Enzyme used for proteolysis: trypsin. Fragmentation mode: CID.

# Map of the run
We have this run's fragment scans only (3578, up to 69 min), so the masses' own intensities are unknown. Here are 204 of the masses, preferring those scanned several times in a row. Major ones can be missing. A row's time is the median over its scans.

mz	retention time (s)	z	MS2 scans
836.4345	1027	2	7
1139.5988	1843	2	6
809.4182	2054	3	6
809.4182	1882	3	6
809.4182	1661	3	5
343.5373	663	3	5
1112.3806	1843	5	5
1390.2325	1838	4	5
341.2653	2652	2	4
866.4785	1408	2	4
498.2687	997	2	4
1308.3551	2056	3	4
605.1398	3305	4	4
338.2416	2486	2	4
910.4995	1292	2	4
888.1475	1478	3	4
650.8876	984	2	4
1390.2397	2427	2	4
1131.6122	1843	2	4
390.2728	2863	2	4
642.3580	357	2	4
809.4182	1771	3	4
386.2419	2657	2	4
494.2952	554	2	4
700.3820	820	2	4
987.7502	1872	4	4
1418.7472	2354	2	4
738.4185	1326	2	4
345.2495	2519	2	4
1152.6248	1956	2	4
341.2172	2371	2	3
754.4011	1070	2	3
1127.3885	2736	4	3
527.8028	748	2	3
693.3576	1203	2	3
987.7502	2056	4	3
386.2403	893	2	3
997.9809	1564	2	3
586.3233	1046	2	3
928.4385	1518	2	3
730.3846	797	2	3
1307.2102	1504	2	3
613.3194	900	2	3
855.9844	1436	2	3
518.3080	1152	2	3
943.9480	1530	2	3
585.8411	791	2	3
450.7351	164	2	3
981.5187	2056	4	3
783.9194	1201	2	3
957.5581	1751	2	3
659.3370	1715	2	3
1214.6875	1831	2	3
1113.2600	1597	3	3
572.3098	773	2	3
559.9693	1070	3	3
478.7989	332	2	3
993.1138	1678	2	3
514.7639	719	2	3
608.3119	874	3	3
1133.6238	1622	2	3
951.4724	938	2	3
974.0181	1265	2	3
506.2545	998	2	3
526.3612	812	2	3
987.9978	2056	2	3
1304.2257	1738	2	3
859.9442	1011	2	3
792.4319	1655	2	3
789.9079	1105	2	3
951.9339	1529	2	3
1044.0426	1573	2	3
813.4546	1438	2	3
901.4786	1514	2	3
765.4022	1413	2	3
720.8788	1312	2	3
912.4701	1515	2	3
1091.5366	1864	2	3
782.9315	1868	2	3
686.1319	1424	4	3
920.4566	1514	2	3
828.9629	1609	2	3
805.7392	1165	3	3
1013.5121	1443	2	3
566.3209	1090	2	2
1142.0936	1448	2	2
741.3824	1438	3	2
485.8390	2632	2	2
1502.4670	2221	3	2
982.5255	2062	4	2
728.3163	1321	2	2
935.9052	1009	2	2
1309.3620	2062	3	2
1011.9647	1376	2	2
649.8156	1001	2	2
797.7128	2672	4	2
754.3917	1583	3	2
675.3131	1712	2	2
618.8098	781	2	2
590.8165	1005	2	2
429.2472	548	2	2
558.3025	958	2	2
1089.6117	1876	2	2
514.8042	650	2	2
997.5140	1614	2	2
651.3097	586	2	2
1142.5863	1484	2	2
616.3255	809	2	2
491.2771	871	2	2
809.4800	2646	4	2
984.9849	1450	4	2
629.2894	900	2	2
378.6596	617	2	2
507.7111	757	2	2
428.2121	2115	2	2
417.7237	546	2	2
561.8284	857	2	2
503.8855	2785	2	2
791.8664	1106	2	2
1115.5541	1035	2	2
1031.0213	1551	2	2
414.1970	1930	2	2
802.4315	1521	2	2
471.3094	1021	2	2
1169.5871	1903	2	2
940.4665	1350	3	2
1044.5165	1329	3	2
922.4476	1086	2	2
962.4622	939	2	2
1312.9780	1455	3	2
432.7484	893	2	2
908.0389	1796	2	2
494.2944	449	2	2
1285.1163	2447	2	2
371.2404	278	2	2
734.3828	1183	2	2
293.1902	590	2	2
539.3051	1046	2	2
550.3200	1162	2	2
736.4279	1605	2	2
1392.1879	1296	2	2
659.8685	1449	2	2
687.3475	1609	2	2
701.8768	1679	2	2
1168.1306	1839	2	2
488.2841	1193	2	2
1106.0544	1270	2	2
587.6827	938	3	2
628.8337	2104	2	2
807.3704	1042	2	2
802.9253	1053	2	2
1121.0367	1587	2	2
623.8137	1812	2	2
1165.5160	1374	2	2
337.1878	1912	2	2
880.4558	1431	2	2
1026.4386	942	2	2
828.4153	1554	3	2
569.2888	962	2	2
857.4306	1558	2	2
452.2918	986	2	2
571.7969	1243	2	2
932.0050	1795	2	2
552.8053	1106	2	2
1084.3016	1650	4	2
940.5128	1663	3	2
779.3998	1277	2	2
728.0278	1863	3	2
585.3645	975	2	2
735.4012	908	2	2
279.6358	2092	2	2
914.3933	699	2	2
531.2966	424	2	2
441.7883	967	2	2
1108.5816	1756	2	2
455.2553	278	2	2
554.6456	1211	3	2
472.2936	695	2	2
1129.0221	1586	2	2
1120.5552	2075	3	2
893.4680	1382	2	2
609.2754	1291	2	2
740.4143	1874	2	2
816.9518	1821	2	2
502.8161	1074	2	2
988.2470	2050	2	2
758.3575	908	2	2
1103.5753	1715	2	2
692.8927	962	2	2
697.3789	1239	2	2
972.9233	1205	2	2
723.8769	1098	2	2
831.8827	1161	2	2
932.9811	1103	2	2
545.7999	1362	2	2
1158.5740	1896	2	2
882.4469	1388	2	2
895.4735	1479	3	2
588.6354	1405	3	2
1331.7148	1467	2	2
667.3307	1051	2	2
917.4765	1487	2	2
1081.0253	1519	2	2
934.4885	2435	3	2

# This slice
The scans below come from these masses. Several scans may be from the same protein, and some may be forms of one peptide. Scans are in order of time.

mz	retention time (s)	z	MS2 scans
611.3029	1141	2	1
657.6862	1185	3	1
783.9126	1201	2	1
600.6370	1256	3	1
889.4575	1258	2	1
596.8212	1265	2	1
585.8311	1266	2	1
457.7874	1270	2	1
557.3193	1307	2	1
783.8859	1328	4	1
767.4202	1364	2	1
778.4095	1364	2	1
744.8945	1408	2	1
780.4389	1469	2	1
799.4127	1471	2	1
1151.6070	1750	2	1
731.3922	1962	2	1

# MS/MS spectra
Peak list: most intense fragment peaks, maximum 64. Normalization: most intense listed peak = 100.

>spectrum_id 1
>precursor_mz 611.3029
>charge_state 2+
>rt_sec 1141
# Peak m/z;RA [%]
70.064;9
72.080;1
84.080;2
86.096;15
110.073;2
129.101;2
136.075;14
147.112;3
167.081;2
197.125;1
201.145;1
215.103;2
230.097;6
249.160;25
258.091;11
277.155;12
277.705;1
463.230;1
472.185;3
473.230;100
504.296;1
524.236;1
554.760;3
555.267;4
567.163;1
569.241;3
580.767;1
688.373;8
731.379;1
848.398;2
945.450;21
Sequences that fit:
1. IYPC(+57.02)PVDVMK	99%
Fragment assignments: 70.064: Imm-P; 72.080: Imm-V; 84.080: Imm-K-17; 86.096: Imm-L/I; 129.101: y1-18; 136.075: Imm-Y; 147.112: y1; 215.103: internal VD; 230.097: internal PC(+57.02)-28; 249.160: a2; 258.091: internal PC(+57.02); 277.155: b2; 472.185: internal C(+57.02)PVD; 473.230: y8(2+); 554.760: y9(2+); 688.373: y6; 848.398: y7; 945.450: y8

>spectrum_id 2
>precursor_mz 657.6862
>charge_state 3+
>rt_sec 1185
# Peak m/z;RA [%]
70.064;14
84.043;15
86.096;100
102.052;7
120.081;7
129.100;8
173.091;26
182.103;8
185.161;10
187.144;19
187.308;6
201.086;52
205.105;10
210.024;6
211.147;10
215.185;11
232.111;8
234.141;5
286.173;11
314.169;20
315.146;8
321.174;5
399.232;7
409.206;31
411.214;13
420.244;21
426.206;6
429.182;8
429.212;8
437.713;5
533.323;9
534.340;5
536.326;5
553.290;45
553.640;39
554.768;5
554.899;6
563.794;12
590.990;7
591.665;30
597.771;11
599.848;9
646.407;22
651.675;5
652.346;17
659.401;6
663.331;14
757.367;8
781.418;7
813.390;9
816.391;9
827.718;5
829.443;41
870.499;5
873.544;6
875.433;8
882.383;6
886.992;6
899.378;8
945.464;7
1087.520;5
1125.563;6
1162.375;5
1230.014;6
Sequences that fit:
1. AEIPPCKEETNLIIVSSK	90%
Fragment assignments: 70.064: Imm-P; 84.043: Imm-E-18; 86.096: Imm-L/I; 173.091: a2; 201.086: b2; 232.111: internal CK; 234.141: y2; 286.173: a3; 314.169: b3; 321.174: y3; 420.244: y4; 426.206: b8-17(2+); 533.323: y5; 590.990: y16(3+); 597.771: b11-18(2+); 646.407: y6; 651.675: precursor-18(3+); 663.331: b12(2+); 829.443: y15(2+); 873.544: y8

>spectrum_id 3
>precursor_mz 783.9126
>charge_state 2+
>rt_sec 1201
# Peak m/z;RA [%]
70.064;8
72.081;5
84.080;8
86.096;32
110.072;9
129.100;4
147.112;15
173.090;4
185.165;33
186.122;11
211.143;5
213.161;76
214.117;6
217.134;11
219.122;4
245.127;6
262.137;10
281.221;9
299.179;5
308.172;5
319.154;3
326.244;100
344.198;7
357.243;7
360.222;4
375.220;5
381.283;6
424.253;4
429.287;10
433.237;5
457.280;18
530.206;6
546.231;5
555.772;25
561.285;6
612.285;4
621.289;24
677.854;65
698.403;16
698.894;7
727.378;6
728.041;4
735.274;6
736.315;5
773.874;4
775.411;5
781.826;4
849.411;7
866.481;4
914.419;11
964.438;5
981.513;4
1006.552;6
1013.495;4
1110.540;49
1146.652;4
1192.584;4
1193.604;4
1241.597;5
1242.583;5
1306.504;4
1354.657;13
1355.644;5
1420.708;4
Sequences that fit:
1. IVLMPVHTDADIDK	99%
Fragment assignments: 70.064: Imm-P; 72.081: Imm-V; 84.080: Imm-K-17; 86.096: Imm-L/I; 110.072: Imm-H; 129.100: y1-18; 147.112: y1; 185.165: a2; 213.161: b2; 262.137: y2; 326.244: b3; 344.198: internal VLM; 375.220: y3; 429.287: a4; 457.280: b4; 555.772: y10(2+); 561.285: y5; 612.285: y11-18(2+); 621.289: y11(2+); 727.378: y13(2+); 775.411: precursor-17(2+); 914.419: y8; 1006.552: b9; 1013.495: y9; 1110.540: y10; 1192.584: b11; 1241.597: y11; 1354.657: y12; 1420.708: b13

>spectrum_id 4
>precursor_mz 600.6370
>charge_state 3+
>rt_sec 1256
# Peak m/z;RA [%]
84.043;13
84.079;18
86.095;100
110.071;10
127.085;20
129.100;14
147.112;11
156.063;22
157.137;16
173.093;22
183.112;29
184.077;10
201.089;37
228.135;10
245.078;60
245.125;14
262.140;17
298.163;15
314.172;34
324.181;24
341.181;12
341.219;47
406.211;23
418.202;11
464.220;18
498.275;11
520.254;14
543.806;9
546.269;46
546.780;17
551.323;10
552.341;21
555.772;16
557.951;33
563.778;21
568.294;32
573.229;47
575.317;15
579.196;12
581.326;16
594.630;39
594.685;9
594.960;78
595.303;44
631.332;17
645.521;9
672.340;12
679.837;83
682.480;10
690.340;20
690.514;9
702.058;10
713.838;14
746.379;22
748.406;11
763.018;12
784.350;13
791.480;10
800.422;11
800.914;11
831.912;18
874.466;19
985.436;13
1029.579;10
Sequences that fit: unknown

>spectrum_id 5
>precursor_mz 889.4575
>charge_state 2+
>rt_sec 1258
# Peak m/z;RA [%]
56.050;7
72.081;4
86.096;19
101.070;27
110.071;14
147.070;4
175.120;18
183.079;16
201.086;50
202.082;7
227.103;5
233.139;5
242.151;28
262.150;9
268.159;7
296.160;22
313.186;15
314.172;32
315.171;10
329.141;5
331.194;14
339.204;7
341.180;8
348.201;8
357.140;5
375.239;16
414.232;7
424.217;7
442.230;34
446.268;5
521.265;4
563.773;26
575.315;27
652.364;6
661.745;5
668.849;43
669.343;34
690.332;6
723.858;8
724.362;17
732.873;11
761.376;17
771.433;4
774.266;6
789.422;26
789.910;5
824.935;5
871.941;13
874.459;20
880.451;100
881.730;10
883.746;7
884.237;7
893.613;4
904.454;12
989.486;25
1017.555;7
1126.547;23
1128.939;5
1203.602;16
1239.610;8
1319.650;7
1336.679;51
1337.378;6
Sequences that fit:
1. EALQPIHDLADEAISR	99%
Fragment assignments: 86.096: Imm-L/I; 101.070: Imm-Q; 110.071: Imm-H; 175.120: y1; 183.079: b2-18; 201.086: b2; 242.151: internal LQ; 262.150: y2; 296.160: b3-18; 313.186: internal ALQ; 314.172: b3; 339.204: internal LQP; 348.201: internal PIH; 375.239: y3; 414.232: a4; 424.217: b4-18; 442.230: b4; 446.268: y4; 521.265: b5-18; 563.773: y10(2+); 575.315: y5; 652.364: b6; 668.849: y12(2+); 690.332: y6; 723.858: y13-18(2+); 724.362: y13-17(2+); 732.873: y13(2+); 761.376: y7; 789.422: b7; 824.935: y15(2+); 874.459: y8; 880.451: precursor-18(2+); 904.454: b8; 989.486: y9; 1017.555: b9; 1126.547: y10; 1203.602: b11; 1239.610: y11; 1319.650: y12-17; 1336.679: y12

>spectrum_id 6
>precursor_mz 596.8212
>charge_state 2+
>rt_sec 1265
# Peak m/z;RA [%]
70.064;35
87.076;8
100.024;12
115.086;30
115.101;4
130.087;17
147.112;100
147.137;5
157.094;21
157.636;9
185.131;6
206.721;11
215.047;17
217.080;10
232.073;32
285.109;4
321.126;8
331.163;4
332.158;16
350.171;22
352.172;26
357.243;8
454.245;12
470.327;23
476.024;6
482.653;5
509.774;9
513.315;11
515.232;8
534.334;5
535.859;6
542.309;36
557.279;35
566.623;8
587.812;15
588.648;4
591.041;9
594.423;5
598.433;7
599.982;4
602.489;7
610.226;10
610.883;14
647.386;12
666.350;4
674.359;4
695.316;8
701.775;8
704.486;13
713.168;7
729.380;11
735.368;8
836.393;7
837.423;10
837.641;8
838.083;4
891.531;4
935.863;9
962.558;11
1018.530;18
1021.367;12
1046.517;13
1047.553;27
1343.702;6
Sequences that fit:
1. AC(+57.02)ADAVILPLK plus a sodium ion in place of a proton (+21.982 Da), site not determined	90%
Fragment assignments: 70.064: Imm-P; 130.087: y1-17; 147.112: y1; 232.073: b2; 357.243: y3; 470.327: y4; 587.812: precursor-18(2+); 610.226: b6; 836.393: b8; 1018.530: a10; 1046.517: b10

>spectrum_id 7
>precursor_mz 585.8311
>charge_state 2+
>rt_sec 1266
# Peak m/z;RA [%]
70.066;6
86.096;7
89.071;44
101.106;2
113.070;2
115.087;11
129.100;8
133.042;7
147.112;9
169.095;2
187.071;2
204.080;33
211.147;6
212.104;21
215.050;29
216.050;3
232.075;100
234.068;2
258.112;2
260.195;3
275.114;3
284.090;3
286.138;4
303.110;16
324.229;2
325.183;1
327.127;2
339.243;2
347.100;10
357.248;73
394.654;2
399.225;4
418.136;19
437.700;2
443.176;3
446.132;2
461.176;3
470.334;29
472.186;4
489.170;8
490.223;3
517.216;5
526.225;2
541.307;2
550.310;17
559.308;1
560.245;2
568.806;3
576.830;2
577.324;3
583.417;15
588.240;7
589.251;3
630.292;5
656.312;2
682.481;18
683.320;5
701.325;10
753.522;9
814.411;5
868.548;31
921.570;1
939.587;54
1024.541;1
Relative to scan 6, this peptide measures about 21.98 Da lighter. The peaks in common include scan 6's b2, y1, y3 and y4. Shifted by that mass: scan 6's b6 to 588.240, b8 to 814.411, b10 to 1024.541.
Sequences that fit:
1. AC(+57.02)ADAVILPLK	99%
Fragment assignments: 70.066: Imm-P; 86.096: Imm-L/I; 101.106: Imm-K; 129.100: y1-18; 133.042: Imm-C(cam); 147.112: y1; 187.071: internal AD; 204.080: a2; 232.075: b2; 260.195: y2; 275.114: a3; 286.138: internal DAV; 303.110: b3; 324.229: internal ILP; 347.100: internal C(+57.02)AD; 357.248: y3; 399.225: internal DAVI; 418.136: b4; 461.176: a5; 470.334: y4; 489.170: b5; 541.307: y10-18(2+); 550.310: y10(2+); 560.245: a6; 576.830: precursor-18(2+); 577.324: precursor-17(2+); 583.417: y5; 588.240: b6; 682.481: y6; 683.320: b7-18; 701.325: b7; 753.522: y7; 814.411: b8; 868.548: y8; 921.570: y9-18; 939.587: y9; 1024.541: b10

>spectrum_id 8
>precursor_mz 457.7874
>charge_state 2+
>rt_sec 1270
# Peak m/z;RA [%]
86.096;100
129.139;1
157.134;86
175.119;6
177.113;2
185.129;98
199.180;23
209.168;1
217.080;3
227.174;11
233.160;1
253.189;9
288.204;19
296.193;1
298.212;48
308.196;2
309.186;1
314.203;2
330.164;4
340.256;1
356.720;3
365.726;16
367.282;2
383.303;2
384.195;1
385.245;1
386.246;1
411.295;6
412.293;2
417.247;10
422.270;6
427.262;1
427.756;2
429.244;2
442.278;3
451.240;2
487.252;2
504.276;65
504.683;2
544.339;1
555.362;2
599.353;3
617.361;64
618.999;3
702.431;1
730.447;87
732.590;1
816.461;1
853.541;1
Sequences that fit:
1. ALLLSEIR	98%
Fragment assignments: 86.096: Imm-L/I; 157.134: a2; 175.119: y1; 185.129: b2; 199.180: internal LL-28; 217.080: internal SE; 227.174: internal LL; 288.204: y2; 298.212: b3; 309.186: y5(2+); 330.164: internal LSE; 356.720: y6-18(2+); 365.726: y6(2+); 383.303: a4; 411.295: b4; 417.247: y3; 422.270: y7(2+); 487.252: y4-17; 504.276: y4; 599.353: y5-18; 617.361: y5; 730.447: y6

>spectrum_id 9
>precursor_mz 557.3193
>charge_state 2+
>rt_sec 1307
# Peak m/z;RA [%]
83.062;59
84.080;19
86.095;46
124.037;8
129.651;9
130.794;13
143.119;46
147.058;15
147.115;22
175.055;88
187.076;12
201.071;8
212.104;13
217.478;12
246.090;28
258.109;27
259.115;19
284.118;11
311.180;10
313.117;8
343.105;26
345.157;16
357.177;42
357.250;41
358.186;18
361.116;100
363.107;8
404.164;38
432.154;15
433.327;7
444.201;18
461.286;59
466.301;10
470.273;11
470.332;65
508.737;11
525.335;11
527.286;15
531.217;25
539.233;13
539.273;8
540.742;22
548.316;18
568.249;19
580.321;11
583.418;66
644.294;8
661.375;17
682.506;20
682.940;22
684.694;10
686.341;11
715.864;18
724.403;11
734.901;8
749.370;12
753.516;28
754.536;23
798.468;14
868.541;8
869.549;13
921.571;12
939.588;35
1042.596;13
Against scan 7, this peptide measures about 57.02 Da lighter. Shared peaks include scan 7's y1, y3, y4, y5, y7, y8 and y9. Shifted by that mass: scan 7's b2 to 175.055, b3 to 246.090, b4 to 361.116, b5 to 432.154, b6 to 531.217.
Sequences that fit:
1. ACADAVILPLK	99%
Fragment assignments: 84.080: Imm-K-17; 86.095: Imm-L/I; 147.058: a2; 147.115: y1; 175.055: b2; 246.090: b3; 258.109: internal ADA; 343.105: b4-18; 357.177: internal ADAV; 357.250: y3; 361.116: b4; 432.154: b5; 461.286: y9-18(2+); 470.332: y4; 531.217: b6; 548.316: precursor-18(2+); 583.418: y5; 753.516: y7; 868.541: y8; 921.571: y9-18; 939.588: y9; 1042.596: y10

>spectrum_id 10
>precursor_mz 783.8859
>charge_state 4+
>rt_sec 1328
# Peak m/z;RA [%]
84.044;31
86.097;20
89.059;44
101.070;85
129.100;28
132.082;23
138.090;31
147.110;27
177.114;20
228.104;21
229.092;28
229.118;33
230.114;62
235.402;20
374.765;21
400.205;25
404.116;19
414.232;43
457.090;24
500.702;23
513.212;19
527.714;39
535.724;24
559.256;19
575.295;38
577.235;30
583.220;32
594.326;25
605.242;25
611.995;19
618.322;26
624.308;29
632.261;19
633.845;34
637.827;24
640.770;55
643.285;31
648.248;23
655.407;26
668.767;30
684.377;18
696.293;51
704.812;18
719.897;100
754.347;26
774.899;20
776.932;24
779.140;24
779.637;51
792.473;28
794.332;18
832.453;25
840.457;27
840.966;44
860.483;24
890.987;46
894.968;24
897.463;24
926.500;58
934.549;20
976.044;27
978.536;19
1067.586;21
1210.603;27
Sequences that fit:
1. WGKDC(+57.02)QDYQVATQIATGQFAAHPAIQVK via the M+1 peak	65%
2. WGKDC(+57.02)QDYQ(+0.98)VATQIATGQFAAHPAIQVK	10%
3. WGKDC(+57.02)Q(+0.98)DYQVATQIATGQFAAHPAIQVK	5%
4. another sequence or form	20%
Fragment assignments, taking the likeliest candidate: 84.044: Imm-Q-17; 86.097: Imm-L/I; 101.070: Imm-Q; 230.114: internal ATG; 414.232: internal ATQI; 594.326: y17(3+); 632.261: b10-17(2+); 633.845: y12(2+); 640.770: b10(2+); 655.407: y6; 684.377: y13(2+); 719.897: y14(2+); 779.140: precursor-18(4+); 792.473: y7; 840.457: y16(2+); 840.966: y16(2+) iso1; 890.987: y17(2+); 926.500: y18(2+); 934.549: y9; 976.044: y19(2+)

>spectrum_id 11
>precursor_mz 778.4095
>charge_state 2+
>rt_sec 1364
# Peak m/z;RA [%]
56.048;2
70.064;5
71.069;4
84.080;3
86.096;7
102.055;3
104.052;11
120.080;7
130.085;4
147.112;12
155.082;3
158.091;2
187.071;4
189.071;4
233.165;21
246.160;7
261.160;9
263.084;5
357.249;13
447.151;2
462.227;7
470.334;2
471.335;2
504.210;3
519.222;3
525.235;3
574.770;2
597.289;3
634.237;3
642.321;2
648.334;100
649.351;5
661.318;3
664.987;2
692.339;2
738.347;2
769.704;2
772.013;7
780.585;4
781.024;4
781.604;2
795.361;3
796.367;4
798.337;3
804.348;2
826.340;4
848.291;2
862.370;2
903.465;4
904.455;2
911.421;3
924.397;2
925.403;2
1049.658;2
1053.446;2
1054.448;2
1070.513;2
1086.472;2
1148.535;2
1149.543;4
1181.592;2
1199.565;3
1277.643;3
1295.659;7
Sequences that fit:
1. FLPGYAAGASELPLK plus a sodium ion in place of a proton (+21.982 Da), site not determined	40%
2. another sequence or form	60%
Fragment assignments: 70.064: Imm-P; 84.080: Imm-K-17; 86.096: Imm-L/I; 120.080: Imm-F; 130.085: y1-17; 147.112: y1; 155.082: internal PG; 233.165: a2; 261.160: b2; 357.249: y3; 470.334: y4; 648.334: y13(2+); 1199.565: b12; 1277.643: y13-18; 1295.659: y13

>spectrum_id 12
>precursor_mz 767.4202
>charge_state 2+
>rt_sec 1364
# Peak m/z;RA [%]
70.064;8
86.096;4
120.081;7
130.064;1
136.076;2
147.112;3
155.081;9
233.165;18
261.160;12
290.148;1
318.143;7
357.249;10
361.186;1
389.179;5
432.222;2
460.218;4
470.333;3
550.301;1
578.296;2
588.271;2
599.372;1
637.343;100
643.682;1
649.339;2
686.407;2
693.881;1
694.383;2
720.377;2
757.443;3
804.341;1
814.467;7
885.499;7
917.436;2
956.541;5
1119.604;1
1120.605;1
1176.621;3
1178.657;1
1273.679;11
Sequences that fit:
1. FLPGYAAGASELPLK	99%
Fragment assignments: 70.064: Imm-P; 86.096: Imm-L/I; 120.081: Imm-F; 136.076: Imm-Y; 147.112: y1; 155.081: internal PG; 233.165: a2; 261.160: b2; 318.143: internal PGY; 357.249: y3; 389.179: internal PGYA; 460.218: internal PGYAA; 470.333: y4; 550.301: a5; 578.296: b5; 599.372: y5; 637.343: y13(2+); 649.339: b6; 686.407: y6; 693.881: y14(2+); 694.383: y14(2+) iso1; 720.377: b7; 757.443: y7; 814.467: y8; 885.499: y9; 956.541: y10; 1119.604: y11; 1120.605: y11 iso1; 1176.621: y12; 1273.679: y13

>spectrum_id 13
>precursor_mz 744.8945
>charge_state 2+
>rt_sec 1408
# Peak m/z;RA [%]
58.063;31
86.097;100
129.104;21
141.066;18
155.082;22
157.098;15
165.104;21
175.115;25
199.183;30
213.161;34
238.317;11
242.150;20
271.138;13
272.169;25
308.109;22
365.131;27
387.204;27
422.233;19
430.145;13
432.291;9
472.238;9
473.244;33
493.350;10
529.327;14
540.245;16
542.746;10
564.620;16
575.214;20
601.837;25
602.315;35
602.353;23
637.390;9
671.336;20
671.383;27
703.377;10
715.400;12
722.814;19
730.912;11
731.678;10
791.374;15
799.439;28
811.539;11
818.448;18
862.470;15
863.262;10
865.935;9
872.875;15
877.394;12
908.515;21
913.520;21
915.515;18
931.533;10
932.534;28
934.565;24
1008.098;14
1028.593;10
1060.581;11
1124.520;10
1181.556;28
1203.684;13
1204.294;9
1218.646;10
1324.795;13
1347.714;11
Sequences that fit:
1. (+43.01)-VGATGEIFVVNSPR	80%
2. another sequence or form	20%
Fragment assignments: 86.097: Imm-L/I; 271.138: b3; 272.169: y2; 473.244: y4; 540.245: b6-18; 671.336: b7; 671.383: y6; 818.448: y7; 913.520: y8-18; 931.533: y8; 1060.581: y9; 1218.646: y11

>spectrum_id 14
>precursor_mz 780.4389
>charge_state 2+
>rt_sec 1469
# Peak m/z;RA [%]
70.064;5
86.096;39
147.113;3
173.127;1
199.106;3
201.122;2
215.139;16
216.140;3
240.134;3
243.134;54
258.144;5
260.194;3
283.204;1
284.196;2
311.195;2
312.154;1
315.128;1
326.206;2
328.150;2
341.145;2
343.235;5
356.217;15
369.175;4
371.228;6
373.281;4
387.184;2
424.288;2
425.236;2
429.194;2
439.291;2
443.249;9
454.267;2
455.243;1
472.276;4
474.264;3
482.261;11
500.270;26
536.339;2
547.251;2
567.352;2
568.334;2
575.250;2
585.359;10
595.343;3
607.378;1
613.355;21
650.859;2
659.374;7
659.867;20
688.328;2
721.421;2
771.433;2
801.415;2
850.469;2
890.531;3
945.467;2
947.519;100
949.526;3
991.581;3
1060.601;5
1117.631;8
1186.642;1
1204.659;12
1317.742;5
Sequences that fit:
1. LEISGLPENAYLLK	99%
Fragment assignments: 70.064: Imm-P; 86.096: Imm-L/I; 147.113: y1; 173.127: internal IS-28; 201.122: internal IS; 215.139: a2; 240.134: internal ISG-18; 243.134: b2; 258.144: internal ISG; 260.194: y2; 315.128: internal ENA; 341.145: internal PEN; 356.217: b3; 371.228: internal ISGL; 373.281: y3; 387.184: internal EISG; 425.236: b4-18; 443.249: b4; 472.276: a5; 474.264: y8(2+); 482.261: b5-18; 500.270: b5; 536.339: y4; 575.250: internal PENAY; 585.359: a6; 595.343: b6-18; 607.378: y5; 613.355: b6; 650.859: y12-17(2+); 659.374: y12(2+); 688.328: internal PENAYL; 721.421: y6; 771.433: precursor-18(2+); 850.469: y7; 947.519: y8; 1060.601: y9; 1117.631: y10; 1186.642: y11-18; 1204.659: y11; 1317.742: y12

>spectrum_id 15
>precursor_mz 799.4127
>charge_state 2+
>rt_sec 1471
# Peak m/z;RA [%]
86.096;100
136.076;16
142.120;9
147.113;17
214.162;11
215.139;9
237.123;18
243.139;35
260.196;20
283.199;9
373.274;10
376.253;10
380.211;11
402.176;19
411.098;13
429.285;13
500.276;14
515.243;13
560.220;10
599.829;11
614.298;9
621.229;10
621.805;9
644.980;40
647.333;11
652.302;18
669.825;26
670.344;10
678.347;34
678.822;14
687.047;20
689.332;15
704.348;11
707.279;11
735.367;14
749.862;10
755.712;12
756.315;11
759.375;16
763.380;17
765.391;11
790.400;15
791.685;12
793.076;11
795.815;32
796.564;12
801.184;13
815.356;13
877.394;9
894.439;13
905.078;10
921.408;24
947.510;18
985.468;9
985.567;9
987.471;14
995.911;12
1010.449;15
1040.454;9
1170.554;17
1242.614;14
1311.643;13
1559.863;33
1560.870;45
Relative to scan 14, this peptide measures about 37.95 Da heavier. Recurring here: scan 14's b5, y1, y2 and y3. Moved by the same mass, divided by the ion's charge: scan 14's y8 to 985.468, y11 to 1242.614, y12(2+) to 678.347.
Sequences that fit:
1. LEISGLPENAYLLK, carrying a calcium ion in place of two protons (+37.947 Da) at an undetermined site	90%
Fragment assignments: 86.096: Imm-L/I; 136.076: Imm-Y; 147.113: y1; 215.139: a2; 260.196: y2; 373.274: y3; 500.276: b5; 621.805: y11(2+); 669.825: y12-17(2+); 678.347: y12(2+); 790.400: precursor-18(2+); 877.394: b8; 985.468: y8; 1242.614: y11

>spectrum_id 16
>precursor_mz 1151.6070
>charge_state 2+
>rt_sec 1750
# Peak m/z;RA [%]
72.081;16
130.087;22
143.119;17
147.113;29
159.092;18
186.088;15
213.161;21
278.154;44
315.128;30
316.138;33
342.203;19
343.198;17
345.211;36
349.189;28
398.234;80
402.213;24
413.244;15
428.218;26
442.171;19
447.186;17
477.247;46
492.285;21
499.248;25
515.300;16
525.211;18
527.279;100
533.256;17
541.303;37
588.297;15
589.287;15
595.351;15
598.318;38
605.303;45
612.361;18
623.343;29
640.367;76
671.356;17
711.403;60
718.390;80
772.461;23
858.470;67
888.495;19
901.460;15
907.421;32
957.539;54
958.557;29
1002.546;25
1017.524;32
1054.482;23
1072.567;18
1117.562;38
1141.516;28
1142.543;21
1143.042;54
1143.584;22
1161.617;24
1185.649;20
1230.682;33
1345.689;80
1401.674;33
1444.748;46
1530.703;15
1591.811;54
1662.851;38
Sequences that fit:
1. VLGQEIAFVDIDNGIIQQAMK	99%
Fragment assignments: 72.081: Imm-V; 130.087: y1-17; 147.113: y1; 186.088: internal GQ; 213.161: b2; 278.154: y2; 315.128: internal GQE; 349.189: y3; 398.234: b4; 477.247: y4; 527.279: b5; 605.303: y5; 623.343: b6-17; 640.367: b6; 711.403: b7; 718.390: y6; 858.470: b8; 888.495: y8; 957.539: b9; 1002.546: y9; 1072.567: b10; 1117.562: y10; 1185.649: b11; 1345.689: y12; 1444.748: y13; 1591.811: y14; 1662.851: y15

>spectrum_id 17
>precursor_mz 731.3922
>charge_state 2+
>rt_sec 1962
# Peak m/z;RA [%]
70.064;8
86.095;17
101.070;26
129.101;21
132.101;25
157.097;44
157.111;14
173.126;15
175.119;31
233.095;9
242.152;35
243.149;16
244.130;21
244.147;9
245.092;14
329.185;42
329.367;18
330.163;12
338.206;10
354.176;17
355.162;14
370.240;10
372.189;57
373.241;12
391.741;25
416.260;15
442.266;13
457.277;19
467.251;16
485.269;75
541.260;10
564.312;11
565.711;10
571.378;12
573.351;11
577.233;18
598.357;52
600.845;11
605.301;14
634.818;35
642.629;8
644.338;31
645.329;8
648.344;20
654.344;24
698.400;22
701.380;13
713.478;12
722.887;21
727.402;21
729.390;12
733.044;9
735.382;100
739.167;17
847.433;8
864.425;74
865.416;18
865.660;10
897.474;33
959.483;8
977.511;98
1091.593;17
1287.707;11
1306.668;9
Sequences that fit:
1. (+43.01)-LSQLLESTMQIR	90%
Fragment assignments: 86.095: Imm-L/I; 101.070: Imm-Q; 129.101: a1; 157.097: b1; 175.119: y1; 233.095: internal TM; 242.152: internal QL; 244.130: b2; 329.185: internal SQL; 354.176: b3-18; 355.162: b3-17; 372.189: b3; 416.260: y3; 442.266: internal SQLL; 457.277: a4; 485.269: b4; 598.357: b5; 644.338: y11-18(2+); 648.344: y5; 722.887: precursor-17(2+); 727.402: b6; 735.382: y6; 864.425: y7; 897.474: b8-18; 959.483: y8-18; 977.511: y8

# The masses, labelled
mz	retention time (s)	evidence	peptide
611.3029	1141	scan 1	IYPC(+57.02)PVDVMK
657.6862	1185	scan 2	AEIPPCKEETNLIIVSSK
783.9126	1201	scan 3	IVLMPVHTDADIDK
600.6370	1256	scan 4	unknown
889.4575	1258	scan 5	EALQPIHDLADEAISR
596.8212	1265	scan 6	AC(+57.02)ADAVILPLK and a sodium ion in place of a proton (+21.982 Da), position not fixed by the fragments
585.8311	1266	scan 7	AC(+57.02)ADAVILPLK
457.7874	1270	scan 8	ALLLSEIR
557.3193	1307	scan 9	ACADAVILPLK
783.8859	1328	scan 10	WGKDC(+57.02)QDYQVATQIATGQFAAHPAIQVK via the M+1 peak (uncertain)
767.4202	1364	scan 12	FLPGYAAGASELPLK
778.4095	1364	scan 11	FLPGYAAGASELPLK with a sodium ion in place of a proton (+21.982 Da); the site is not settled (only a guess)
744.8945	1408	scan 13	(+43.01)-VGATGEIFVVNSPR (uncertain)
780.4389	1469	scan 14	LEISGLPENAYLLK
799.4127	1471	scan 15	LEISGLPENAYLLK with a calcium ion in place of two protons (+37.947 Da) (unlocalised)
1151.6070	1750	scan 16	VLGQEIAFVDIDNGIIQQAMK
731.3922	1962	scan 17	(+43.01)-LSQLLESTMQIR